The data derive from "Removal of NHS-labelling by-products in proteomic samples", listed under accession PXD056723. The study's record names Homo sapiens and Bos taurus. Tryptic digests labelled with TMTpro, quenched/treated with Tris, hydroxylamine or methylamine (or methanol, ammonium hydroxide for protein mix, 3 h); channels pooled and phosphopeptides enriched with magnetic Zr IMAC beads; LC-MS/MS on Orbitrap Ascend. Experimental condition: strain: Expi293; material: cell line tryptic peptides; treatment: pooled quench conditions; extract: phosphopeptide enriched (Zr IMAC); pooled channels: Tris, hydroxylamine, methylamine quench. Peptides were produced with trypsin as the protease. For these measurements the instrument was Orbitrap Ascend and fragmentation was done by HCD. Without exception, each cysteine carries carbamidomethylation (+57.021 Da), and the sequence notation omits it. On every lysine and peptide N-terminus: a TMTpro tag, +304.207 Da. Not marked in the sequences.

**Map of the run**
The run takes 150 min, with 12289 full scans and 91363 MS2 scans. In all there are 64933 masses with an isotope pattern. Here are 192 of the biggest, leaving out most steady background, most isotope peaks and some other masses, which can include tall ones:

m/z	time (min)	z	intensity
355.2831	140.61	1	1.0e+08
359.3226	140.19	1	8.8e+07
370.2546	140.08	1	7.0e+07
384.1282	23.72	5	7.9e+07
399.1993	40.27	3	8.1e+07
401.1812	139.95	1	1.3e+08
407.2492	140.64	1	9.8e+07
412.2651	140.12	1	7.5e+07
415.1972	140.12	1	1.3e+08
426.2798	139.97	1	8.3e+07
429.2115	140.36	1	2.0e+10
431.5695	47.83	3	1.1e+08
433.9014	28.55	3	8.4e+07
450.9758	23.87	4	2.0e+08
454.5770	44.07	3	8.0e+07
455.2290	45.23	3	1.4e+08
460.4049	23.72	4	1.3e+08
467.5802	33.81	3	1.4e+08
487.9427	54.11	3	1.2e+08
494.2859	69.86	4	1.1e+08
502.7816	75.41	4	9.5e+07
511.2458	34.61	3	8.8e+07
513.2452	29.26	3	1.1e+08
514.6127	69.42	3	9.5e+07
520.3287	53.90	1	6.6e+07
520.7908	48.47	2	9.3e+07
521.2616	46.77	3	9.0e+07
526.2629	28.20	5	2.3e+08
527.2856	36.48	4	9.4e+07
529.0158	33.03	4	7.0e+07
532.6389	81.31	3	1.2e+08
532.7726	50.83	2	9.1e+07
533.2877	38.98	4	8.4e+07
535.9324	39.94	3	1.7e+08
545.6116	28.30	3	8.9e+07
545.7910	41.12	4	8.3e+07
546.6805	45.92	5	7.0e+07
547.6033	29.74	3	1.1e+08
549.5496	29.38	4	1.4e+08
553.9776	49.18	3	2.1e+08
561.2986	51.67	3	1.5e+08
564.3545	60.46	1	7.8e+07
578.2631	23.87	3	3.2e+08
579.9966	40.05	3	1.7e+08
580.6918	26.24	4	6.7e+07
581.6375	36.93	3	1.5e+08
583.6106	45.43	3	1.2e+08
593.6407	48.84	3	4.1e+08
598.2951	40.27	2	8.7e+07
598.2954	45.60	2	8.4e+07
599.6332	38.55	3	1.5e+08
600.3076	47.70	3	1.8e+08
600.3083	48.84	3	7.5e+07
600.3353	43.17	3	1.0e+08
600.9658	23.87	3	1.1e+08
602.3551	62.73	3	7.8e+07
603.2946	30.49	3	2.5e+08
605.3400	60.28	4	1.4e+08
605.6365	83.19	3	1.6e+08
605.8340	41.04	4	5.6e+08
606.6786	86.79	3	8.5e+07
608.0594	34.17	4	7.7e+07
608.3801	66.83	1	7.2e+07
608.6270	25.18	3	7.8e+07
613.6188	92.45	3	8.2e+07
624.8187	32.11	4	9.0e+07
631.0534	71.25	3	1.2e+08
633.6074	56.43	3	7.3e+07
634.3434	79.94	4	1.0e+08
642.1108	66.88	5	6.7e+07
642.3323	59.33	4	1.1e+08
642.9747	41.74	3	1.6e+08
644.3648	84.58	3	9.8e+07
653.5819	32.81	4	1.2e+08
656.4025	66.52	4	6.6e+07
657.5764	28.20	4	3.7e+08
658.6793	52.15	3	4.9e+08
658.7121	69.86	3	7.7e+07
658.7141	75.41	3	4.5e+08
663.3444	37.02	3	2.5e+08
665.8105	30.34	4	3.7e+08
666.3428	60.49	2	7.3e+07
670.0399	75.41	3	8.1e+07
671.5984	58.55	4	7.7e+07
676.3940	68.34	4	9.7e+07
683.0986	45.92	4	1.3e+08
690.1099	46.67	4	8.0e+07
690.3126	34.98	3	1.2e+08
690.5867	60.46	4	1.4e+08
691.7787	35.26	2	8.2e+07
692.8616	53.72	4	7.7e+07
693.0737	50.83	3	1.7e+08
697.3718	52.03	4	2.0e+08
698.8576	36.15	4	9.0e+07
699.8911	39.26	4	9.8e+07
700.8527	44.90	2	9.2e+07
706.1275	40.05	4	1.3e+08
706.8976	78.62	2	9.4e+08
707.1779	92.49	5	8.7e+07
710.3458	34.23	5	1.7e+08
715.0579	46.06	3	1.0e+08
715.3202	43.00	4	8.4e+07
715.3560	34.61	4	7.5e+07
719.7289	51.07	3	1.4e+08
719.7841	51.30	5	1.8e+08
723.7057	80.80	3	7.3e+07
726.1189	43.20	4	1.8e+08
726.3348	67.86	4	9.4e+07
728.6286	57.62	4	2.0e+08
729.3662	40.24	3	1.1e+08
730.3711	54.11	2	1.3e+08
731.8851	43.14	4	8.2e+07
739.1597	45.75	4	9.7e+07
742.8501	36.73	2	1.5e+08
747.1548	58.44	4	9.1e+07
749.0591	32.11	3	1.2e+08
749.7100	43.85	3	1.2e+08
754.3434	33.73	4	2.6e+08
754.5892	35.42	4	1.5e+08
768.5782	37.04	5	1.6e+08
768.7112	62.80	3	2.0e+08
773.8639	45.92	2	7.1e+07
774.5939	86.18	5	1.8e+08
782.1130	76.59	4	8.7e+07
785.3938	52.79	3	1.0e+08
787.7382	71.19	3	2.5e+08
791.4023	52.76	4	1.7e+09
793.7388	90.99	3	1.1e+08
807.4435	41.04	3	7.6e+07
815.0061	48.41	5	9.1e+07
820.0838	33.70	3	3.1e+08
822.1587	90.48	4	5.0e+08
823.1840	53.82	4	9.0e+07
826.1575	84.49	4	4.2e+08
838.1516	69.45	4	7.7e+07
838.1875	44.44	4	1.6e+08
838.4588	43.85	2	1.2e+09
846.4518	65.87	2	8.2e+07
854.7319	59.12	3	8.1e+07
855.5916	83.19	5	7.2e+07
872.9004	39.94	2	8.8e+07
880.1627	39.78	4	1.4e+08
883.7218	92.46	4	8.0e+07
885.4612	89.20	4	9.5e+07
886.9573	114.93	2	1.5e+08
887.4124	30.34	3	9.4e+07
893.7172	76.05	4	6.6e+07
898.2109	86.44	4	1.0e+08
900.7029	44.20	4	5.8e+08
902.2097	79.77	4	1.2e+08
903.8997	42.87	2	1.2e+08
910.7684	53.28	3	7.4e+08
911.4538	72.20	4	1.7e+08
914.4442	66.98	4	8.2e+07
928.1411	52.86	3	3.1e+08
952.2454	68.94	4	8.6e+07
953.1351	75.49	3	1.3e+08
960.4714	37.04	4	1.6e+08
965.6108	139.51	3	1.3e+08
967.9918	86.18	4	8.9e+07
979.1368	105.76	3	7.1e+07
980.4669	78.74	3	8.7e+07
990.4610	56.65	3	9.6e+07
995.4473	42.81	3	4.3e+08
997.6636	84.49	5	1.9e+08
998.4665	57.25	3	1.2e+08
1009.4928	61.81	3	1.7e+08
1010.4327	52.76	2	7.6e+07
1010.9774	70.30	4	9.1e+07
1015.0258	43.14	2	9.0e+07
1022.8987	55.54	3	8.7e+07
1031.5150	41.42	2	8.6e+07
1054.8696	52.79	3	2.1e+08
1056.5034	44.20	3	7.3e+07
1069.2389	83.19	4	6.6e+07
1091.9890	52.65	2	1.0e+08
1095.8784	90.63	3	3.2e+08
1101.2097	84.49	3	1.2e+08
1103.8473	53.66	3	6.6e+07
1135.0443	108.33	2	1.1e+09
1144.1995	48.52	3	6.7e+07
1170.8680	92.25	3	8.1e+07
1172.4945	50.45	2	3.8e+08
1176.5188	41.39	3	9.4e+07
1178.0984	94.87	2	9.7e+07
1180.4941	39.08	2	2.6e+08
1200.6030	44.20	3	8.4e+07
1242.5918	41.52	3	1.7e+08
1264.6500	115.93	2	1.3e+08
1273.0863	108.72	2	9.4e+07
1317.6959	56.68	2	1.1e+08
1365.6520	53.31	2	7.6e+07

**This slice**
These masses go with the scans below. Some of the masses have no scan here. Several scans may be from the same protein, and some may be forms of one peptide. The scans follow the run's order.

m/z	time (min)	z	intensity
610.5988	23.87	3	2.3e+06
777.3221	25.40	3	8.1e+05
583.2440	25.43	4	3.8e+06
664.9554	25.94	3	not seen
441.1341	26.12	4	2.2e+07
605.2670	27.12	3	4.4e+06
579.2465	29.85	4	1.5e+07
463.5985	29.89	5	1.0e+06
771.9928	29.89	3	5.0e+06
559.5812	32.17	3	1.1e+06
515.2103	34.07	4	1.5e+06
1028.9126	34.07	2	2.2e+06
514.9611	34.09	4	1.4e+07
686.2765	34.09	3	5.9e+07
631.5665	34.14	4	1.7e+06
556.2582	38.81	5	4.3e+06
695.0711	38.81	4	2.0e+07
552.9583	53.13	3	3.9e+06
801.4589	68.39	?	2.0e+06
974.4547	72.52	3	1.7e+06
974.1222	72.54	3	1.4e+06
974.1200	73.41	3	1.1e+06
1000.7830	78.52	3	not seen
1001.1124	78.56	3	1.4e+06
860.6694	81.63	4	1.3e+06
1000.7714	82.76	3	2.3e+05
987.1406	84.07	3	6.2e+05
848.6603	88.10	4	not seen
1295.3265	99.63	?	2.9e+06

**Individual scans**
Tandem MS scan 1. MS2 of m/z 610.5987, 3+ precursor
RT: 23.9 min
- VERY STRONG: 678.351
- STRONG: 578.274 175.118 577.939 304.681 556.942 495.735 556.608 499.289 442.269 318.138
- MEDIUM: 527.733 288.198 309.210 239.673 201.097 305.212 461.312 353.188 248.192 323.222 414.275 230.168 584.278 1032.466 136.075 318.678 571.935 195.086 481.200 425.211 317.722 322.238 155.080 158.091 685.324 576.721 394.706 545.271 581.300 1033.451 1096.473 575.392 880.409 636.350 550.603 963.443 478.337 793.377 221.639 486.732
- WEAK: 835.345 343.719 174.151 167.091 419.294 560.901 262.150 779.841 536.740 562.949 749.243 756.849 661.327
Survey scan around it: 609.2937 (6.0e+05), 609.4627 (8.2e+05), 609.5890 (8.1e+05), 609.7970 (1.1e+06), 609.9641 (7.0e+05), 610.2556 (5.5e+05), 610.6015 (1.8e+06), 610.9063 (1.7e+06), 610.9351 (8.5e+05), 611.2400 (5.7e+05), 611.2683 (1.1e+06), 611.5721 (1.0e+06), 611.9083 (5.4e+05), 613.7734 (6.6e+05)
Interpreted peaks:
- y1+ +R, 175.118
- y3+ +SY, 425.211
- y5+ +GV, 581.300
- y6+ +P, 678.351
- y7+ +D, 793.377
- y8+ +S, 880.409
- b1+ +H, 442.269
- b1++, 221.639
- b2+ +G, 499.289
- b3+ +H, 636.350
- b3++, 318.678
- b7++, 576.721
- y1-NH3+, 158.091
- y6-NH3+, 661.327
- y9-CH4SO+, 963.443
- y10-H3PO4+, 1096.473
- b4-H3PO4++, 353.188
- b7-H3PO4++, 527.733
- a1+, 414.275
- p-H3PO4+++, 577.939
- int(PG), 155.080
- int(GH-CO), 167.091
- int(GH), 195.086
- immonium Y, 136.075
- tag ion, 305.212
- p-H3PO4+++ M+1, 578.274
Top candidate: HGHS(+79.97)M(+15.99)SDPGVSYR, secure

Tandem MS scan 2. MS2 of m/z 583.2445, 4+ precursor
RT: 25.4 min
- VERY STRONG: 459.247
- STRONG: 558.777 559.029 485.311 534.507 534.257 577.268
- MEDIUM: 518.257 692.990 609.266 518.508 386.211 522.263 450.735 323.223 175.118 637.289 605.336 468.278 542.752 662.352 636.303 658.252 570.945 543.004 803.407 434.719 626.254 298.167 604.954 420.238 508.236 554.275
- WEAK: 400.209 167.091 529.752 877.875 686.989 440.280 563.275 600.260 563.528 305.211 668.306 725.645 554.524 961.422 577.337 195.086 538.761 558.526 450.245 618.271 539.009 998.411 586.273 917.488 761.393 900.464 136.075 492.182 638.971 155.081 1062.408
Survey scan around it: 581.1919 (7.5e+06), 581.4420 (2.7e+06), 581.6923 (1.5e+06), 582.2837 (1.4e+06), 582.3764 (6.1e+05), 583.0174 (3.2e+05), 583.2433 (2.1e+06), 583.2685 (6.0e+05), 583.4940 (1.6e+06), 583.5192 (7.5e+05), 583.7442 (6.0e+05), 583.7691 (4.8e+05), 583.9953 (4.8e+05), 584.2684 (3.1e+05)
Interpreted peaks:
- y1+ +R, 175.118
- y4++ +YRT, 298.167
- y8++, 508.236
- b1+ +Y, 468.278
- b2+ +H, 605.336
- b3+ +G, 662.352
- b4++ +H, 400.209
- b8++, 658.252
- y8-H3PO4+, 917.488
- y8-H3PO4++, 459.247
- y10-H3PO4++, 600.260
- b5-H2O++, 434.719
- b8-H3PO4++, 609.266
- a1+, 440.280
- a2+, 577.337
- immonium Y, 136.075
- tag ion, 305.211
Top candidate: YHGHSM(+15.99)S(+79.97)DPGVS(+79.97)YRTR, uncertain / YHGHS(+79.97)M(+15.99)SDPGVS(+79.97)YRTR, outside chance / YHGHSM(+15.99)S(+79.97)DPGVSYRT(+79.97)R, outside chance
These differ only in where the modification sits.

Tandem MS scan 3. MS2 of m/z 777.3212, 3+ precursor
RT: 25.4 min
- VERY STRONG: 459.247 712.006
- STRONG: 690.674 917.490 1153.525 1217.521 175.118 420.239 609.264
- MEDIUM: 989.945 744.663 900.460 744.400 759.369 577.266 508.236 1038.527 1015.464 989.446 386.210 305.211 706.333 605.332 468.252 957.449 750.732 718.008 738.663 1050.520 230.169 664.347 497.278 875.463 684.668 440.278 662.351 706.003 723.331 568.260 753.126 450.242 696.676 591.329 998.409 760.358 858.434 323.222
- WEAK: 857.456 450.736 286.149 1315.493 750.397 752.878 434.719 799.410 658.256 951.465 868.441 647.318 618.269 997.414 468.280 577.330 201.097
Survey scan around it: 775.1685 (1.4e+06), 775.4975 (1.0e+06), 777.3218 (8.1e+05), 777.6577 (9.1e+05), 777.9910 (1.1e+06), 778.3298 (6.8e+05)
Interpreted peaks:
- y1+ +R, 175.118
- y8+, 1015.464
- y8++, 508.236
- b2+ +YH, 605.332
- b3+ +G, 662.351
- b4+ +H, 799.410
- b8+, 1315.493
- b8++, 658.256
- y5-H3PO4+, 664.347
- y8-H3PO4+, 917.490
- y8-H3PO4++, 459.247
- b5-H2O++, 434.719
- b8-H3PO4+, 1217.521
- b8-H3PO4++, 609.264
- a1+, 440.278
- p-H3PO4+++, 744.663
- tag ion, 305.211
Top candidate: YHGHSM(+15.99)S(+79.97)DPGVS(+79.97)YRTR, uncertain / YHGHSM(+15.99)S(+79.97)DPGVSYRT(+79.97)R, outside chance / YHGHS(+79.97)M(+15.99)SDPGVS(+79.97)YRTR, outside chance
These differ only in where the modification sits.

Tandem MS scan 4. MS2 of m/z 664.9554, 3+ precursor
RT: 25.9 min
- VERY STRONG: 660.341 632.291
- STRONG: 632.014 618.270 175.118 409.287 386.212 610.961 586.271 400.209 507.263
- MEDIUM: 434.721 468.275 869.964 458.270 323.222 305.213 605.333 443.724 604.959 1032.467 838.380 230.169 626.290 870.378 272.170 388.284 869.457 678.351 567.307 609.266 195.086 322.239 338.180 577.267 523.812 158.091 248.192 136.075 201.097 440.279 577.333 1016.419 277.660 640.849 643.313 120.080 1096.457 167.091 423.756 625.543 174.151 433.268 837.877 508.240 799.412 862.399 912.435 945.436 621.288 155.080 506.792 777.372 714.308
Compared with scan 1, this peptide measures about 163.07 Da heavier. Recurring here: that scan's y1+. Moved by the same mass, divided by the ion's charge: scan 1's b1+ to 605.333 (b2+ here), b3+ to 799.412 (b4+ here), b3++ to 400.209 (b4++ here).
Interpreted peaks:
- y1+ +R, 175.118
- y2+ +Y, 338.180
- b1+ +Y, 468.275
- b2+ +H, 605.333
- b4+ +GH, 799.412
- b4++, 400.209
- b5++ +S, 443.724
- b8++ +M(+15.99)SD, 618.270
- y1-NH3+, 158.091
- y6-H3PO4+, 660.341
- y8-H3PO4+, 862.399
- y10-H3PO4+, 1096.457
- y13-H3PO4++, 714.308
- b5-H2O++, 434.721
- b6-H2O++, 508.240
- b8-H2O++, 609.266
- a1+, 440.279
- a2+, 577.333
- p-H3PO4+++, 632.291
- int(PG), 155.080
- int(HG-CO), 167.091
- int(HG), 195.086
- immonium Y, 136.075
- tag ion, 305.213
Top candidate: YHGHSM(+15.99)SDPGVS(+79.97)YR, uncertain / YHGHSM(+15.99)S(+79.97)DPGVSYR, outside chance / YHGHS(+79.97)M(+15.99)SDPGVSYR, outside chance
These differ only in where the modification sits.

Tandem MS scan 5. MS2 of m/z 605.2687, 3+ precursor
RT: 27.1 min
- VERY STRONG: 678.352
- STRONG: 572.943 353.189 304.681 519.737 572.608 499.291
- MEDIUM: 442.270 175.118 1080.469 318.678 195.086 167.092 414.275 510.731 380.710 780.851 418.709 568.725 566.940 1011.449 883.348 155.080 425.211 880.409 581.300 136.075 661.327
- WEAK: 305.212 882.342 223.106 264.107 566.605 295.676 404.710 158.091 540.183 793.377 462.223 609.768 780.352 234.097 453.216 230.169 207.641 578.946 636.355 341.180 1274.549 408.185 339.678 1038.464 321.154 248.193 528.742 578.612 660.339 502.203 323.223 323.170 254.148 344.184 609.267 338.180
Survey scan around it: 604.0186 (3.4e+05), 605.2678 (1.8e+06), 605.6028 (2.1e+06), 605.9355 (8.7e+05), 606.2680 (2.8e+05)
Relative to scan 1, this peptide measures about 15.99 Da lighter. Shared peaks include scan 1's b3+, b3++, y1+, y3+, y5+, y6+, y7+ and y8+. Moved by the same mass, divided by the ion's charge: that scan's b7++ to 568.725.
Interpreted peaks:
- y1+ +R, 175.118
- y2+ +Y, 338.180
- y3+ +S, 425.211
- y5+ +GV, 581.300
- y6+ +P, 678.352
- y6++, 339.678
- y7+ +D, 793.377
- y8+ +S, 880.409
- y9+ +M, 1011.449
- b1+ +H, 442.270
- b2+ +G, 499.291
- b3+ +H, 636.355
- b3++, 318.678
- b7++, 568.725
- y1-NH3+, 158.091
- y2-NH3+, 321.154
- y3-NH3+, 408.185
- y6-H2O+, 660.339
- y6-NH3+, 661.327
- y10-H3PO4+, 1080.469
- y11-H3PO4++, 609.267
- y12-H3PO4+, 1274.549
- b4-H3PO4++, 353.189
- b5-H3PO4++, 418.709
- b6-H3PO4++, 462.223
- b6-H2O++, 502.203
- b7-H3PO4+, 1038.464
- b7-H3PO4++, 519.737
- a1+, 414.275
- p-H3PO4+++, 572.608
- int(PG), 155.080
- int(GH-CO), 167.092
- int(GH), 195.086
- int(PGV), 254.148
- int(PGVS), 341.180
- immonium Y, 136.075
- tag ion, 305.212
- p-H3PO4+++ M+1, 572.943
Top candidate: HGHS(+79.97)MSDPGVSYR, secure

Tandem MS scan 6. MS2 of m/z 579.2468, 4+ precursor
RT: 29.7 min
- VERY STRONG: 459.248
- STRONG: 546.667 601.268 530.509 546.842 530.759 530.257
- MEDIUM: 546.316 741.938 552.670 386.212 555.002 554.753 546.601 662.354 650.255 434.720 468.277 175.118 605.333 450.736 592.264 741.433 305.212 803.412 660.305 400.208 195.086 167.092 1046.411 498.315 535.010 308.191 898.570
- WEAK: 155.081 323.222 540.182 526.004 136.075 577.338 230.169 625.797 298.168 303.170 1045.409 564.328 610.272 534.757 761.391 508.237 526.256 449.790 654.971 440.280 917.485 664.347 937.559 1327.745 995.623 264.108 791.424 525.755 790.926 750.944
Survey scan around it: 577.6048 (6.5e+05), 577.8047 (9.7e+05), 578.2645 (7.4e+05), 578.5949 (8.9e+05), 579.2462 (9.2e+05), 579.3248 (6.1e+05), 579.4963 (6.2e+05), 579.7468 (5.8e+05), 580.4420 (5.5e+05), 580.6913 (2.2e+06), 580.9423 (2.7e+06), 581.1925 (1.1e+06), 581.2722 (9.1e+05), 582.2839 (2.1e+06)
Interpreted peaks:
- y1+ +R, 175.118
- y4++ +YRT, 298.168
- y8++, 508.237
- b1+ +Y, 468.277
- b2+ +H, 605.333
- b2++, 303.170
- b3+ +G, 662.354
- b4++ +H, 400.208
- b8++, 650.255
- y5-H3PO4+, 664.347
- y8-H3PO4+, 917.485
- y8-H3PO4++, 459.248
- y11-H3PO4++, 625.797
- b5-H3PO4++, 434.720
- b8-H3PO4++, 601.268
- a1+, 440.280
- a2+, 577.338
- p-H3PO4++++, 554.753
- int(PG), 155.081
- int(HG-CO), 167.092
- int(HG), 195.086
- immonium Y, 136.075
- tag ion, 305.212
- p-H3PO4++++ M+1, 555.002
Top candidate: YHGHS(+79.97)MSDPGVS(+79.97)YRTR, probable / YHGHS(+79.97)MSDPGVSYRT(+79.97)R, outside chance
These differ only in where the modification sits.

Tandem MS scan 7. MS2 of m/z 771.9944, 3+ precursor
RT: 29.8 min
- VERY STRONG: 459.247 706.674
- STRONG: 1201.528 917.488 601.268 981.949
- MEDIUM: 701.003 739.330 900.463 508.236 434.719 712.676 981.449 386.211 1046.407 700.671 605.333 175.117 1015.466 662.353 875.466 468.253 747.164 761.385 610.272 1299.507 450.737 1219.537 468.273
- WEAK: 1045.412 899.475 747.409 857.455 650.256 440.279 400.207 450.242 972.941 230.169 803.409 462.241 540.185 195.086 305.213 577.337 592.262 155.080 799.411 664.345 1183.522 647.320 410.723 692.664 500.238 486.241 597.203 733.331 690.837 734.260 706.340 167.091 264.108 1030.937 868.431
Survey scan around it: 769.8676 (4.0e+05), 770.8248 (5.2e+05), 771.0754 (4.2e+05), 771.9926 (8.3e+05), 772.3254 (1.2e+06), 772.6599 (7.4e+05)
Same neutral mass as scan 6, in a different charge state and at about the same time. Recurring here: scan 6's b1+, b2+, b3+, b4++, b8++, y1+ and y8++.
Interpreted peaks:
- y1+ +R, 175.117
- y8+, 1015.466
- y8++, 508.236
- b1+ +Y, 468.273
- b2+ +H, 605.333
- b3+ +G, 662.353
- b4+ +H, 799.411
- b4++, 400.207
- b8+, 1299.507
- b8++, 650.256
- y5-H3PO4+, 664.345
- y7-H3PO4++, 410.723
- y8-H3PO4+, 917.488
- y8-H3PO4++, 459.247
- b5-H3PO4+, 868.431
- b5-H3PO4++, 434.719
- b6-H3PO4++, 500.238
- b8-H3PO4+, 1201.528
- b8-H3PO4++, 601.268
- a1+, 440.279
- a2+, 577.337
- p-H3PO4+++, 739.330
- int(PG), 155.080
- int(HG-CO), 167.091
- int(HG), 195.086
- tag ion, 305.213
Top candidate: YHGHS(+79.97)MSDPGVS(+79.97)YRTR, uncertain / YHGHS(+79.97)MSDPGVSYRT(+79.97)R, outside chance
These differ only in where the modification sits.

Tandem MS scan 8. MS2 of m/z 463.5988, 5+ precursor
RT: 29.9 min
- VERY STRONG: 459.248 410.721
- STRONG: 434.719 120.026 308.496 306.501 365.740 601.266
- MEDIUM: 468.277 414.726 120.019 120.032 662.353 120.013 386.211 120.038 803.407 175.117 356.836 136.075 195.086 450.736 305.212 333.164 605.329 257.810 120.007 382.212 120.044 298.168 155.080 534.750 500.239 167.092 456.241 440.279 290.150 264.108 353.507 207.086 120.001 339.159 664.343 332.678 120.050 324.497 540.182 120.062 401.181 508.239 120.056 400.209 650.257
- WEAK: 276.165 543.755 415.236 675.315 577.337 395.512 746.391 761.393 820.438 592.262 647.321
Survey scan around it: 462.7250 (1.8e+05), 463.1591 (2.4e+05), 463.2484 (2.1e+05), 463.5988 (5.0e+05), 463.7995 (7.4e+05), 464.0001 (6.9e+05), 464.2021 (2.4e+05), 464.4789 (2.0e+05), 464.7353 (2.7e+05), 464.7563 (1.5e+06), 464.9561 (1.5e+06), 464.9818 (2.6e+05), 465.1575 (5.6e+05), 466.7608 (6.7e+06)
The same neutral mass as scan 6, in a different charge state and at about the same time. Shared peaks include that scan's b1+, b2+, b3+, b4++, b8++, y1+, y4++ and y8++.
Interpreted peaks:
- y1+ +R, 175.117
- y2+ +T, 276.165
- y4++ +YR, 298.168
- y8++, 508.239
- y8+++, 339.159
- b1+ +Y, 468.277
- b2+ +H, 605.329
- b3+ +G, 662.353
- b4++ +H, 400.209
- b8++, 650.257
- y3-NH3+, 415.236
- y5-H3PO4+, 664.343
- y5-H3PO4++, 332.678
- y6-H3PO4++, 382.212
- y7-H3PO4+, 820.438
- y7-H3PO4++, 410.721
- y8-H3PO4++, 459.248
- b5-H3PO4++, 434.719
- b6-H3PO4++, 500.239
- b7-H3PO4++, 543.755
- b8-H3PO4++, 601.266
- a1+, 440.279
- a2+, 577.337
- int(PG), 155.080
- int(HG-CO), 167.092
- int(HG), 195.086
- immonium Y, 136.075
- tag ion, 305.212
Top candidate: YHGHS(+79.97)MSDPGVS(+79.97)YRTR, probable

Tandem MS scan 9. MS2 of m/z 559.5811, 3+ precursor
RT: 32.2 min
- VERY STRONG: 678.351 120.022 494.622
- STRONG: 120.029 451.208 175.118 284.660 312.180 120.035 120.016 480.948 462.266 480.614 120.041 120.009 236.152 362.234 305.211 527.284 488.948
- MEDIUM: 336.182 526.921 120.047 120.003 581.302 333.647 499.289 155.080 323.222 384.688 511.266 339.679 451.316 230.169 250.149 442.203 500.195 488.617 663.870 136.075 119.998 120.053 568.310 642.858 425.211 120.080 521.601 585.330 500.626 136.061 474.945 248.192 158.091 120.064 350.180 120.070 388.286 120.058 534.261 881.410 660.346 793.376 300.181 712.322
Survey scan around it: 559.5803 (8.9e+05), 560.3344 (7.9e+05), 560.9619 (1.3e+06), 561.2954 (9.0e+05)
Relative to scan 5, this peptide measures about 137.06 Da lighter. Recurring here: scan 5's y1+, y3+, y5+, y6+, y6++ and y7+. Shifted by that mass, divided by the ion's charge: that scan's b2+ to 362.234 (b1+ here), b3+ to 499.289 (b2+ here), b3++ to 250.149 (b2++ here), b7++ to 500.195 (b6++ here).
Interpreted peaks:
- y1+ +R, 175.118
- y3+ +SY, 425.211
- y5+ +GV, 581.302
- y6+ +P, 678.351
- y6++, 339.679
- y7+ +D, 793.376
- b1+ +G, 362.234
- b2+ +H, 499.289
- b2++, 250.149
- b3++ +S(+79.97), 333.647
- b6++ +MSD, 500.195
- y1-NH3+, 158.091
- y6-H2O+, 660.346
- b3-H3PO4+, 568.310
- b3-H3PO4++, 284.660
- b4-H3PO4++, 350.180
- b6-H3PO4++, 451.208
- p-H3PO4+++, 526.921
- immonium Y, 136.075
- tag ion, 305.211
Top candidate: GHS(+79.97)MSDPGVSYR, secure

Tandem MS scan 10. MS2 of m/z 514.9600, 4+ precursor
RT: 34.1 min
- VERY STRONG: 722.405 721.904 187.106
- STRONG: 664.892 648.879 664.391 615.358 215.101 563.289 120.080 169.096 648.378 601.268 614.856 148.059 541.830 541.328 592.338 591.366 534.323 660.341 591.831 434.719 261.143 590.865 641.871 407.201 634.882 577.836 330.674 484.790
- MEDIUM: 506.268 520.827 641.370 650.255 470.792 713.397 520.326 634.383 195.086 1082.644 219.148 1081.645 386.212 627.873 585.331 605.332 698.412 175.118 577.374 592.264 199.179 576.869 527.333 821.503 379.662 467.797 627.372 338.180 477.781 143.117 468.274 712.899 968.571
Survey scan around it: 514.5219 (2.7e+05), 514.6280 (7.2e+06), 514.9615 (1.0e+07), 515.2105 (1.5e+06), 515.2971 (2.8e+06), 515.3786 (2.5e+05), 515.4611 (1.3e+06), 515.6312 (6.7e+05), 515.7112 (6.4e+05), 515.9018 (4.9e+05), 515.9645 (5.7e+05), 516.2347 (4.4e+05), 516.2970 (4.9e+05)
Against scan 8, the neutral mass is about 257.15 Da lighter. Shared peaks include that scan's b1+, b2+, b8++ and y1+. Moved by the same mass, divided by the ion's charge: scan 8's y8++ to 379.662 (y6++ here).
Interpreted peaks:
- y1+ +R, 175.118
- y2+ +Y, 338.180
- y6++, 379.662
- b1+ +Y, 468.274
- b2+ +H, 605.332
- b8++, 650.255
- y3-H3PO4+, 407.201
- y4-H3PO4+, 506.268
- y5-H3PO4+, 563.289
- y6-H3PO4+, 660.341
- y6-H3PO4++, 330.674
- b5-H3PO4++, 434.719
- b8-H3PO4++, 601.268
Top candidate: YHGHS(+79.97)MSDPGVS(+79.97)YR, probable

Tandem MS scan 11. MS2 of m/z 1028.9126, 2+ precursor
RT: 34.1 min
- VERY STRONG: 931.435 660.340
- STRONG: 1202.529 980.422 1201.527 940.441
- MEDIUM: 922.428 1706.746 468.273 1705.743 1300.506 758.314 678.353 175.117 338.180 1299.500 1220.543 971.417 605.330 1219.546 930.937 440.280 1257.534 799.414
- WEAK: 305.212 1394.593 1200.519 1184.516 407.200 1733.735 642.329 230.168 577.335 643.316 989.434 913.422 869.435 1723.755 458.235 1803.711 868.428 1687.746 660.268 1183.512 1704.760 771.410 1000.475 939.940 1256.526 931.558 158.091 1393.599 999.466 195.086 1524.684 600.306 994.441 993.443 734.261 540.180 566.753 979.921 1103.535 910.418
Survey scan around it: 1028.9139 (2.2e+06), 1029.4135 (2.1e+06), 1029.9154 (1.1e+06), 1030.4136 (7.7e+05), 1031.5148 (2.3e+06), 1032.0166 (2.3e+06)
Same neutral mass as scan 10, in a different charge state and at about the same time. The peaks in common include that scan's b1+, b2+, y1+ and y2+.
Interpreted peaks:
- y1+ +R, 175.117
- y2+ +Y, 338.180
- y6+, 758.314
- b1+ +Y, 468.273
- b2+ +H, 605.330
- b4+ +GH, 799.414
- b8+, 1299.500
- y1-NH3+, 158.091
- y3-H3PO4+, 407.200
- y6-H3PO4+, 660.340
- y9-H3PO4+, 993.443
- b5-H3PO4+, 868.428
- b6-H3PO4+, 999.466
- b8-H3PO4+, 1201.527
- a1+, 440.280
- a2+, 577.335
- a4+, 771.410
- p-H3PO4++, 979.921
- tag ion, 305.212
- y9-H3PO4+ M+1, 994.441
- b6-H3PO4+ M+1, 1000.475
- b8-H3PO4+ M+1, 1202.529
- b8+ M+1, 1300.506
Top candidate: YHGHS(+79.97)MSDPGVS(+79.97)YR, secure

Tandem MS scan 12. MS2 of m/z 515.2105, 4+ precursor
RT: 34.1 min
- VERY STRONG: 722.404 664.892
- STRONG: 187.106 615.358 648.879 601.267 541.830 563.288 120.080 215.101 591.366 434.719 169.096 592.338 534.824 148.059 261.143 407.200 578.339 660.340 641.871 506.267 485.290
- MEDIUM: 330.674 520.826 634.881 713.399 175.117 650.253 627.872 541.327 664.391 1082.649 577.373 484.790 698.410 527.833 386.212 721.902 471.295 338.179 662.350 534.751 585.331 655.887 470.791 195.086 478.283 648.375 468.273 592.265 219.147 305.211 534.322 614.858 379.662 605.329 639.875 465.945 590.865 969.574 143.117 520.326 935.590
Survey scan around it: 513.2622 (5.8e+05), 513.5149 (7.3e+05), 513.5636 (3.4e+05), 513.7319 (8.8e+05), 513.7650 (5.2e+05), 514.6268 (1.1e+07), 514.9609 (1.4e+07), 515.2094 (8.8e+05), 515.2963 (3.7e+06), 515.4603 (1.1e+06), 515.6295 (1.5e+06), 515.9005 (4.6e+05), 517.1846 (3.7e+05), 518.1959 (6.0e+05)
Interpreted peaks:
- y1+ +R, 175.117
- y2+ +Y, 338.179
- y6++, 379.662
- b1+ +Y, 468.273
- b2+ +H, 605.329
- b3+ +G, 662.350
- b8++, 650.253
- y3-H3PO4+, 407.200
- y4-H3PO4+, 506.267
- y5-H3PO4+, 563.288
- y6-H3PO4+, 660.340
- y6-H3PO4++, 330.674
- b5-H3PO4++, 434.719
- b8-H3PO4++, 601.267
- tag ion, 305.211
Top candidate: YHGHS(+79.97)MSDPGVS(+79.97)YR with an M+1 precursor, probable

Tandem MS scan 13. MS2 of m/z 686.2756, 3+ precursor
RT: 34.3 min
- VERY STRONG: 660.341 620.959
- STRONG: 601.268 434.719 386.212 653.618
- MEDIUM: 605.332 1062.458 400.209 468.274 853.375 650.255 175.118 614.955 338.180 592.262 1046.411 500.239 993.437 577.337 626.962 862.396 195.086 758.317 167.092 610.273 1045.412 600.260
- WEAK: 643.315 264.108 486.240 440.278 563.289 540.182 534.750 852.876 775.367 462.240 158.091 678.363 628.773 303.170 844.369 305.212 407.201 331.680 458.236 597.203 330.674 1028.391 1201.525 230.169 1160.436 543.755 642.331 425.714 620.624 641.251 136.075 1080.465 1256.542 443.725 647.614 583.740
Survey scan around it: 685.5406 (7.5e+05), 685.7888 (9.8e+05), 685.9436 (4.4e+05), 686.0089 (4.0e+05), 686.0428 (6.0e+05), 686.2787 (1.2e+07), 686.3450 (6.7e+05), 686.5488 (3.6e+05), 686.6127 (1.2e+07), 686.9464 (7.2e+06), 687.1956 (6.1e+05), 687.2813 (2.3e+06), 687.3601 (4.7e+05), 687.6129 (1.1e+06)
The same neutral mass as scan 11, at another charge and at about the same time. The peaks in common include that scan's b1+, b2+, y1+, y2+ and y6+.
Interpreted peaks:
- y1+ +R, 175.118
- y2+ +Y, 338.180
- y6+, 758.317
- b1+ +Y, 468.274
- b2+ +H, 605.332
- b2++, 303.170
- b3++ +G, 331.680
- b4++ +H, 400.209
- b8++, 650.255
- y1-NH3+, 158.091
- y3-H3PO4+, 407.201
- y5-H3PO4+, 563.289
- y6-H3PO4+, 660.341
- y6-H3PO4++, 330.674
- y7-H3PO4+, 775.367
- y8-H3PO4+, 862.396
- y9-H3PO4+, 993.437
- y10-H3PO4+, 1160.436
- b5-H3PO4++, 434.719
- b6-H3PO4++, 500.239
- b7-H3PO4++, 543.755
- b7-H2O++, 583.740
- b8-H3PO4+, 1201.525
- b8-H3PO4++, 601.268
- b8-H2O++, 641.251
- a1+, 440.278
- a2+, 577.337
- p-H3PO4+++, 653.618
- int(HG-CO), 167.092
- int(HG), 195.086
- immonium Y, 136.075
- tag ion, 305.212
Top candidate: YHGHS(+79.97)MSDPGVS(+79.97)YR, secure

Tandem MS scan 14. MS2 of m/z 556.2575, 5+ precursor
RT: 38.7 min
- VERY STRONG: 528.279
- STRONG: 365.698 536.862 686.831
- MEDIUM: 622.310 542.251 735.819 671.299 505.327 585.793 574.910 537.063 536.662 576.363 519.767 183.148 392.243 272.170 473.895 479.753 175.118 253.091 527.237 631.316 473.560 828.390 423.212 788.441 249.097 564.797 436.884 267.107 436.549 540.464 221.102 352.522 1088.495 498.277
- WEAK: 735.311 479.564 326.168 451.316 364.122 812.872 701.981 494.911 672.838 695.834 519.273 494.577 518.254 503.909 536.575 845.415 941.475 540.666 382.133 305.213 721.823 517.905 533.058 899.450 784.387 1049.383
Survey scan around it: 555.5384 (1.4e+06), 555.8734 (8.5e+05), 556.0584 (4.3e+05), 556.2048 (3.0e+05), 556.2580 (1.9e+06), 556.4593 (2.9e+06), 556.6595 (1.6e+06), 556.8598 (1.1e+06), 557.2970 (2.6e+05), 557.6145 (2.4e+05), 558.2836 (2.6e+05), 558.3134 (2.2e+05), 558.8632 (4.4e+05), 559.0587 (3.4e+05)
Interpreted peaks:
- y1+ +R, 175.118
- y2+ +P, 272.170
- y6++, 365.698
- y7+ +D, 845.415
- y7++, 423.212
- y8++ +L, 479.753
- y9++ +P, 528.279
- y9+++, 352.522
- y10++ +D, 585.793
- y11+++ +H, 436.549
- y12+++ +E, 479.564
- y13+++ +D, 517.905
- b1+ +S, 392.243
- b2+ +L, 505.327
- b3+ +A, 576.363
- b5+ +PD, 788.441
- b9++, 671.299
- b10++ +E, 735.819
- b12+++ +HD, 574.910
- y4-NH3+, 498.277
- y7-NH3+, 828.390
- y8-NH3+, 941.475
- y9-H2O++, 519.273
- y9-NH3++, 519.767
- b8-H3PO4++, 564.797
- b9-H3PO4++, 622.310
- b10-H3PO4++, 686.831
- b12-H3PO4++, 812.872
- p-H3PO4^5, 536.662
- int(EH-H2O), 249.097
- int(HD), 253.091
- int(EH), 267.107
- int(DPL), 326.168
- int(DEH-H2O), 364.122
- int(DEH), 382.133
- tag ion, 305.213
- y11+++ M+1, 436.884
- p-H3PO4^5 M+1, 536.862
- p-H3PO4^5 M+2, 537.063
Top candidate: SLAPDRS(+79.97)DDEHDPLDNTSRPR, secure

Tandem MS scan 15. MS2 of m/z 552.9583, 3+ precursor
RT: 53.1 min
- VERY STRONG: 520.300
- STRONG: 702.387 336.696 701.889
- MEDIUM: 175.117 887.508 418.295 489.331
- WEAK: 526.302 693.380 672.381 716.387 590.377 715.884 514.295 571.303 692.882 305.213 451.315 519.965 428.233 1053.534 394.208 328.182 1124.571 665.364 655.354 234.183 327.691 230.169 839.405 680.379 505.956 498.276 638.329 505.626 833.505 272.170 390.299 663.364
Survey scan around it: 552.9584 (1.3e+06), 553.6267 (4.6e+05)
Interpreted peaks:
- y1+ +R, 175.117
- y5+, 672.381
- y5++, 336.696
- y6++ +D, 394.208
- b1+ +L, 418.295
- b2+ +A, 489.331
- b3+ +T, 590.377
- y3-NH3+, 428.233
- y5-NH3+, 655.354
- y5-NH3++, 328.182
- y10-H3PO4++, 571.303
- b6-H3PO4+, 887.508
- a1+, 390.299
- p-H3PO4+++, 520.300
- int(QVNR), 498.276
- tag ion, 305.213
Top candidate: LATLS(+79.97)DQVNRR, secure

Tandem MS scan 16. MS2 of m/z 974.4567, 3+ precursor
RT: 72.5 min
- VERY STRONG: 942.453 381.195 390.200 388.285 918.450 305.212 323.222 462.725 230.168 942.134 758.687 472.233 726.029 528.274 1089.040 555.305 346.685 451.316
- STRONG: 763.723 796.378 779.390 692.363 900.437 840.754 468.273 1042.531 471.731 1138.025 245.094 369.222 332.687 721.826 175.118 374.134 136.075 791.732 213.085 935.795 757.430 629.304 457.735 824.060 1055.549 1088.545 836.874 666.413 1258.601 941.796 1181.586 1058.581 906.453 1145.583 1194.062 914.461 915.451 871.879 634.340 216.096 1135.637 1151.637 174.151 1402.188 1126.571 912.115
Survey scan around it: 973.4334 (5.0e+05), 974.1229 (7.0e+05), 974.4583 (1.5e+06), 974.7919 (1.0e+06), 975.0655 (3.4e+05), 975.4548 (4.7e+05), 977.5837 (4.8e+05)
Interpreted peaks:
- b1+ +Y, 468.273
- b2+ +S, 555.305
- b3+ +H, 692.363
- b3++, 346.685
- b4+ +S, 779.390
- b4++, 390.200
- b5+ +Y, 942.453
- b5++, 471.731
- b6++ +L, 528.274
- b8++ +SD, 629.304
- b4-H2O++, 381.195
- b5-H2O++, 462.725
- b13-H3PO4++, 871.879
- a5+, 914.461
- immonium Y, 136.075
- tag ion, 305.212
- b5++ M+1, 472.233
Top candidate: YSHSYLSDS(+79.97)DTEAKLTETNA with an M+1 precursor, uncertain / YSHSYLSDSDT(+79.97)EAKLTETNA with an M+1 precursor, outside chance / YSHSYLS(+79.97)DSDTEAKLTETNA with an M+1 precursor, outside chance
These differ only in where the modification sits.

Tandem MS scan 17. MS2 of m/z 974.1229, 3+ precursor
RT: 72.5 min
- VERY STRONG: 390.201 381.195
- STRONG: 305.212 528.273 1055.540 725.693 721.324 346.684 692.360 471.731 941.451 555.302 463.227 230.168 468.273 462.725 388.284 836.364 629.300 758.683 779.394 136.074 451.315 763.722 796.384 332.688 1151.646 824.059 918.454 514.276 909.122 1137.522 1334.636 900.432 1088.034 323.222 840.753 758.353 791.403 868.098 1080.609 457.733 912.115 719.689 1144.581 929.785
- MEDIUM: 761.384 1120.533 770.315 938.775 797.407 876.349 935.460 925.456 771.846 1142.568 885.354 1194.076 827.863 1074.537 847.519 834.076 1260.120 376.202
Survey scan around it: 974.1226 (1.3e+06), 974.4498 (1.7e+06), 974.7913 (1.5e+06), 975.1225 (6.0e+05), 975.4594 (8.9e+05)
Interpreted peaks:
- y7+, 1080.609
- y8+ +A, 1151.646
- b1+ +Y, 468.273
- b2+ +S, 555.302
- b3+ +H, 692.360
- b3++, 346.684
- b4+ +S, 779.394
- b4++, 390.201
- b5++ +Y, 471.731
- b6+ +L, 1055.540
- b6++, 528.273
- b7+ +S, 1142.568
- b8++ +D, 629.300
- b10++ +S(+79.97)D, 770.315
- b12++ +TE, 885.354
- b4-H2O+, 761.384
- b4-H2O++, 381.195
- b5-H2O++, 462.725
- b10-H3PO4++, 721.324
- b11-H3PO4++, 771.846
- b12-H3PO4++, 836.364
- b12-H2O++, 876.349
- b14-H3PO4++, 1088.034
- b15-H3PO4++, 1144.581
- p-H3PO4+++, 941.451
- immonium Y, 136.074
- tag ion, 305.212
- b5-H2O++ M+1, 463.227
Top candidate: YSHSYLSDS(+79.97)DTEAKLTETNA, probable

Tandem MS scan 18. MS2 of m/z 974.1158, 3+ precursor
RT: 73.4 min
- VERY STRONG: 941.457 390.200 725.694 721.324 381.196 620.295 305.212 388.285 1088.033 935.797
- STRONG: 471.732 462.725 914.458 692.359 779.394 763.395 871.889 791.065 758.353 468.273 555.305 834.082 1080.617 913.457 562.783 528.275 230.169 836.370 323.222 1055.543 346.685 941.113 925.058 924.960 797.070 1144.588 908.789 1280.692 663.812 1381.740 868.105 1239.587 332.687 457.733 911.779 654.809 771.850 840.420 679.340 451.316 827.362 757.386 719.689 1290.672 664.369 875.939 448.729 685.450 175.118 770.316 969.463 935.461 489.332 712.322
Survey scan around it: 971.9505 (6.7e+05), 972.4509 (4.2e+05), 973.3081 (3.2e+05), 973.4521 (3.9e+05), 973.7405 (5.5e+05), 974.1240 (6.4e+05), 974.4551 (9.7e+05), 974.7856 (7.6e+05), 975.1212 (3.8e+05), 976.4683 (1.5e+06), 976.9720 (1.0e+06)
The same precursor as scan 17. A modification may sit on another residue here, which would move the fragments between the two sites. Shared peaks include scan 17's b3++, b4+, b4++, b5++, b6+, b6++, b10++ and y7+.
Interpreted peaks:
- y7+, 1080.617
- y9+ +EA, 1280.692
- y10+ +T, 1381.740
- b1+ +Y, 468.273
- b2+ +S, 555.305
- b3+ +H, 692.359
- b3++, 346.685
- b4+ +S, 779.394
- b4++, 390.200
- b5++ +Y, 471.732
- b6+ +L, 1055.543
- b6++, 528.275
- b10++, 770.316
- b4-H2O++, 381.196
- b5-H2O++, 462.725
- b7-H3PO4++, 562.783
- b8-H3PO4+, 1239.587
- b8-H3PO4++, 620.295
- b9-H3PO4++, 663.812
- b10-H3PO4++, 721.324
- b11-H3PO4++, 771.850
- b12-H3PO4++, 836.370
- b13-H3PO4++, 871.889
- b14-H3PO4++, 1088.033
- b15-H3PO4++, 1144.588
- a3+, 664.369
- p-H3PO4+++, 941.457
- tag ion, 305.212
Top candidate: YSHSYLS(+79.97)DSDTEAKLTETNA, probable

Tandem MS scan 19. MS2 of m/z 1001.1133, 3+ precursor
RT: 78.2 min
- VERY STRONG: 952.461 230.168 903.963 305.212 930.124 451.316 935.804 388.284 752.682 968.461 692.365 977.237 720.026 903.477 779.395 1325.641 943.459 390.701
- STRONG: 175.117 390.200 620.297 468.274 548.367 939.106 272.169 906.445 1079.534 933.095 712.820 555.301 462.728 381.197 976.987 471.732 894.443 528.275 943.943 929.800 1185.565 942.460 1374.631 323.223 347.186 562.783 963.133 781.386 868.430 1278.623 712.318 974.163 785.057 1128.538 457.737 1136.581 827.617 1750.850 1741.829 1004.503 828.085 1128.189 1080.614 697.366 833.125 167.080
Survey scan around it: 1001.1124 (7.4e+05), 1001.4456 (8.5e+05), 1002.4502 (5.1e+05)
Interpreted peaks:
- y7+, 1080.614
- b1+ +Y, 468.274
- b2+ +S, 555.301
- b3+ +H, 692.365
- b4+ +S, 779.395
- b4++, 390.200
- b5+ +Y, 942.460
- b5++, 471.732
- b6++ +L, 528.275
- b4-H2O++, 381.197
- b5-H2O++, 462.728
- b7-H3PO4++, 562.783
- b8-H3PO4++, 620.297
- tag ion, 305.212
- b4++ M+1, 390.701
- b5+ M+1, 943.459
Top candidate: YSHSYLS(+79.97)DS(+79.97)DTEAKLTETNA with an M+1 precursor, uncertain / YSHSYLS(+79.97)DSDT(+79.97)EAKLTETNA with an M+1 precursor, outside chance
These differ only in where the modification sits.

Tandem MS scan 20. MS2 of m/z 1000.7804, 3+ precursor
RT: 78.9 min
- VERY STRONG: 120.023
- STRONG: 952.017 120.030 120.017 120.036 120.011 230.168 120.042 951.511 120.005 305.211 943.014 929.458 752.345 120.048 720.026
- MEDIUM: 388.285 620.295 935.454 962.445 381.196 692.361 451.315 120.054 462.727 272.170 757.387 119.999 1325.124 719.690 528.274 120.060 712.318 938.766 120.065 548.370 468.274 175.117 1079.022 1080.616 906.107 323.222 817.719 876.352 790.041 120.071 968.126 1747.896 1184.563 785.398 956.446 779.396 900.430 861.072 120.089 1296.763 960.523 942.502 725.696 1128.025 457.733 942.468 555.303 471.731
Compared with scan 17, the neutral mass is about 79.97 Da heavier. Shared peaks include that scan's b1+, b2+, b3+, b4+, b5++, b6++ and y7+.
Interpreted peaks:
- y7+, 1080.616
- b1+ +Y, 468.274
- b2+ +S, 555.303
- b3+ +H, 692.361
- b4+ +S, 779.396
- b5+ +Y, 942.468
- b5++, 471.731
- b6++ +L, 528.274
- b4-H2O++, 381.196
- b5-H2O++, 462.727
- b8-H3PO4++, 620.295
- b12-H3PO4++, 876.352
- b14-H3PO4++, 1128.025
- b15-H3PO4++, 1184.563
- p-H3PO4+++, 968.126
- tag ion, 305.211
Top candidate: YSHSYLS(+79.97)DS(+79.97)DTEAKLTETNA, uncertain / YSHSYLS(+79.97)DSDT(+79.97)EAKLTETNA, outside chance
These differ only in where the modification sits.

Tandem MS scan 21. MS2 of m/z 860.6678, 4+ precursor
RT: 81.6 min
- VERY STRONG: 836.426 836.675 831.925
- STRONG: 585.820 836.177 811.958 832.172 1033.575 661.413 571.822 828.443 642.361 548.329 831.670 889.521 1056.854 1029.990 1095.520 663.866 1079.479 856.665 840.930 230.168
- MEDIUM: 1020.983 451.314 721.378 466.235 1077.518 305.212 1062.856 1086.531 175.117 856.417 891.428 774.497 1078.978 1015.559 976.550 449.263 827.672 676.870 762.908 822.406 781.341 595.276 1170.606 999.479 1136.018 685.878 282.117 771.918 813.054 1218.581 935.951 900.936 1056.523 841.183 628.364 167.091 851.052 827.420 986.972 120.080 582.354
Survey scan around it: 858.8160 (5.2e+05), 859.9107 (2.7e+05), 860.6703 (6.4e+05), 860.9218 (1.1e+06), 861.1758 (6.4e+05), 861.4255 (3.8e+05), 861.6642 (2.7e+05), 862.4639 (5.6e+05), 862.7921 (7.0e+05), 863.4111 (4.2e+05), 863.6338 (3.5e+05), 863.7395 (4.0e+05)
Interpreted peaks:
- y1+ +R, 175.117
- y4+ +GSF, 466.235
- y5+ +E, 595.276
- y7+ +GE, 781.341
- y9++ +LK, 663.866
- y10++ +D, 721.378
- y12++ +SD, 822.406
- y17++, 1078.978
- y21+++, 851.052
- b2+ +GS, 449.263
- b3+ +V, 548.329
- b4+ +I, 661.413
- b5+ +L, 774.497
- b6+ +D, 889.521
- b7+ +S, 976.550
- b8+ +G, 1033.575
- b9++ +H, 585.820
- b10++ +L, 642.361
- b11++ +S, 685.878
- b13++ +TA, 771.918
- y15-H3PO4++, 935.951
- y17-H3PO4++, 1029.990
- y18-H3PO4++, 1086.531
- b8-H2O+, 1015.559
- b11-H2O++, 676.870
- b13-H2O++, 762.908
- p-H3PO4++++, 836.177
- p-NH3++++, 856.417
- int(SGH), 282.117
- immonium F, 120.080
- tag ion, 305.212
- p-H3PO4++++ M+1, 836.426
- p-H3PO4++++ M+2, 836.675
- p-NH3++++ M+1, 856.665
- y17++ M+1, 1079.479
Top candidate: GSVILDSGHLSTASS(+79.97)SDDLKGEEGSFR, uncertain / GSVILDSGHLSTAS(+79.97)SSDDLKGEEGSFR, outside chance / GSVILDSGHLSTASSS(+79.97)DDLKGEEGSFR, outside chance
These differ only in where the modification sits.

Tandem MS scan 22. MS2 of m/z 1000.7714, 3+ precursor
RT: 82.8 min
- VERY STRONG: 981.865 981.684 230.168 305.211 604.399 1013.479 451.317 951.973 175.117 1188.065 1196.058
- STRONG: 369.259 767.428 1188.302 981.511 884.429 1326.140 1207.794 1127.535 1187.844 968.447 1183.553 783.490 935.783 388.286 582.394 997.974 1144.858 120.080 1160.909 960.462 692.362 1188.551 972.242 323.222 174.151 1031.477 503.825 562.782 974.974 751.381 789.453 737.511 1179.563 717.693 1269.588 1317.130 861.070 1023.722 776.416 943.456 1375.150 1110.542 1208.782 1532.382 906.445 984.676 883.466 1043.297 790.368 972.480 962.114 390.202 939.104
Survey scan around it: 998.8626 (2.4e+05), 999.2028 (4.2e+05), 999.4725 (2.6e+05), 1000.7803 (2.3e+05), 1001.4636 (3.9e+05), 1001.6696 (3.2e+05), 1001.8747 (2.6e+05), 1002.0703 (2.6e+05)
Interpreted peaks:
- b3+ +YSH, 692.362
- b4++ +S, 390.202
- y14-H3PO4++, 884.429
Top candidate: YSHSY(+79.97)LS(+79.97)DSDTEAKLTETNA, outside chance / YSHSY(+79.97)LSDS(+79.97)DTEAKLTETNA, outside chance / YSHSYLS(+79.97)DS(+79.97)DTEAKLTETNA, outside chance
These differ only in where the modification sits.

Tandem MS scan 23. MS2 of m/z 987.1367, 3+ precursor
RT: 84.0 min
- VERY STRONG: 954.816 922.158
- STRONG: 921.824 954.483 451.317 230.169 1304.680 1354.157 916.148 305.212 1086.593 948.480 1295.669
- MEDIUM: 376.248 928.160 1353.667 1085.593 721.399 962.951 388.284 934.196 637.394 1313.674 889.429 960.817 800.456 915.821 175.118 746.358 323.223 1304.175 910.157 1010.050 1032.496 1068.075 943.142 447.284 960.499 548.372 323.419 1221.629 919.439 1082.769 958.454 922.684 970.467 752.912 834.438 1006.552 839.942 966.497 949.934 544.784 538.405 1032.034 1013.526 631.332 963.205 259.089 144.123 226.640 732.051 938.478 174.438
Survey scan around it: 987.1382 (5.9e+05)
Interpreted peaks:
- y1+ +K, 451.317
- y2+ +W, 637.394
- y3+ +Y, 800.456
- y6+ +PTS, 1085.593
- b1+ +A, 376.248
- b2+ +A, 447.284
- b4-H3PO4+, 631.332
- b5-H3PO4+, 746.358
- p-H3PO4+++, 954.483
- tag ion, 305.212
- p-H3PO4+++ M+1, 954.816
Top candidate: AAS(+79.97)DDGSLKSSS(+79.97)PTSYWK, outside chance / AAS(+79.97)DDGS(+79.97)LKSSSPTSYWK, outside chance / AAS(+79.97)DDGSLKSS(+79.97)SPTSYWK, outside chance / AAS(+79.97)DDGSLKS(+79.97)SSPTSYWK, outside chance
These differ only in where the modification sits.

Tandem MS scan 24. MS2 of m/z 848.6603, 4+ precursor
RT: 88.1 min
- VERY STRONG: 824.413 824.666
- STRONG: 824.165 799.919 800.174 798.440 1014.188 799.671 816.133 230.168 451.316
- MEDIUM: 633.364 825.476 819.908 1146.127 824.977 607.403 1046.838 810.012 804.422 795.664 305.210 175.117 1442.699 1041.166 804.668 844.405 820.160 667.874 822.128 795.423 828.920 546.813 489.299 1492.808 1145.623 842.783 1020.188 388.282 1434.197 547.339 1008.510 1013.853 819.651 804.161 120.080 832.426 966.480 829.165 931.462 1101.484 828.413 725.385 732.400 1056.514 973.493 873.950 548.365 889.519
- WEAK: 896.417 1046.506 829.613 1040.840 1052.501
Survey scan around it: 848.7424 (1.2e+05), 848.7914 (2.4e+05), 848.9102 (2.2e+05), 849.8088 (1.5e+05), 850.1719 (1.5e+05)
Interpreted peaks:
- y1+ +K, 451.316
- y3+ +GV, 607.403
- y6++ +RVD, 489.299
- y7++ +D, 546.813
- y9++ +LE, 667.874
- y10++ +E, 732.400
- y18+++, 810.012
- b4++, 547.339
- b6++ +GD, 633.364
- y12-H3PO4++, 824.413
- y13-H3PO4++, 873.950
- y14-H3PO4++, 931.462
- b8-H3PO4++, 725.385
- b10-H3PO4++, 832.426
- p-H3PO4++++, 824.165
- p-NH3++++, 844.405
- tag ion, 305.210
Top candidate: NKLEGDS(+79.97)DVDS(+79.97)ELEDRVDGVK, secure

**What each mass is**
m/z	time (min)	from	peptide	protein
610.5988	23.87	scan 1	HGHS(+79.97)M(+15.99)SDPGVSYR	PDHA1 (or a close relative)
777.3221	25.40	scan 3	YHGHSM(+15.99)S(+79.97)DPGVS(+79.97)YRTR (site uncertain)	PDHA1 (or a close relative)
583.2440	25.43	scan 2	YHGHSM(+15.99)S(+79.97)DPGVS(+79.97)YRTR (site uncertain)	PDHA1 (or a close relative)
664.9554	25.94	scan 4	YHGHSM(+15.99)SDPGVS(+79.97)YR (site uncertain)	PDHA1 (or a close relative)
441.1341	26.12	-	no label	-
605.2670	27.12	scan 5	HGHS(+79.97)MSDPGVSYR	PDHA1 (or a close relative)
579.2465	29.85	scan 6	YHGHS(+79.97)MSDPGVS(+79.97)YRTR (site uncertain)	PDHA1 (or a close relative)
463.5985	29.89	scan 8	YHGHS(+79.97)MSDPGVS(+79.97)YRTR	PDHA1 (or a close relative)
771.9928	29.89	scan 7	YHGHS(+79.97)MSDPGVS(+79.97)YRTR (site uncertain)	PDHA1 (or a close relative)
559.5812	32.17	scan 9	GHS(+79.97)MSDPGVSYR	PDHA1 (or a close relative)
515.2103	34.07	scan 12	YHGHS(+79.97)MSDPGVS(+79.97)YR with an M+1 precursor	PDHA1 (or a close relative)
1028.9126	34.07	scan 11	YHGHS(+79.97)MSDPGVS(+79.97)YR	PDHA1 (or a close relative)
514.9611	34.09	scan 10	YHGHS(+79.97)MSDPGVS(+79.97)YR	PDHA1 (or a close relative)
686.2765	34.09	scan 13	YHGHS(+79.97)MSDPGVS(+79.97)YR	PDHA1 (or a close relative)
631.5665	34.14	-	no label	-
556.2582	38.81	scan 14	SLAPDRS(+79.97)DDEHDPLDNTSRPR	MYO18A
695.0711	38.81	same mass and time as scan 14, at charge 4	SLAPDRS(+79.97)DDEHDPLDNTSRPR	MYO18A
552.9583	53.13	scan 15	LATLS(+79.97)DQVNRR	MYO18A
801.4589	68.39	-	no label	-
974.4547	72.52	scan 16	YSHSYLSDS(+79.97)DTEAKLTETNA with an M+1 precursor (only a guess)	MYO18A, if the peptide is right
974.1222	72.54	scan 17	YSHSYLSDS(+79.97)DTEAKLTETNA	MYO18A
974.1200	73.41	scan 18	YSHSYLS(+79.97)DSDTEAKLTETNA	MYO18A
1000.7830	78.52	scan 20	YSHSYLS(+79.97)DS(+79.97)DTEAKLTETNA (site uncertain)	MYO18A
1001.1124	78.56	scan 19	YSHSYLS(+79.97)DS(+79.97)DTEAKLTETNA with an M+1 precursor (only a guess)	MYO18A, if the peptide is right
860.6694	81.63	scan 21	GSVILDSGHLSTASS(+79.97)SDDLKGEEGSFR (site uncertain)	MYO18A
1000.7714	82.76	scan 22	YSHSY(+79.97)LS(+79.97)DSDTEAKLTETNA (only a guess)	MYO18A, if the peptide is right
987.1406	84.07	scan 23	AAS(+79.97)DDGSLKSSS(+79.97)PTSYWK (only a guess)	MYO18A, if the peptide is right
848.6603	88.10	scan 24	NKLEGDS(+79.97)DVDS(+79.97)ELEDRVDGVK	MYO18A
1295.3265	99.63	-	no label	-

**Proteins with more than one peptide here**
- Scans 1, 2, 3, 4, 5, 6, 7, 8, 9, 10, 11, 12 and 13: 4 peptides of Pyruvate dehydrogenase E1 component subunit alpha, somatic form, mitochondrial (PDHA1, P08559). These scans cover residues 289-304 of its 390 residues. Each could also come from a close relative.
- Scans 14, 15, 17, 18, 20, 21 and 24: 5 peptides of Unconventional myosin-XVIIIa (MYO18A, Q92614). These scans cover residues 88-114, 1636-1646, 1964-1984 and 2014-2054 of its 2054 residues. Scans 16, 19, 22 and 23 may belong here too.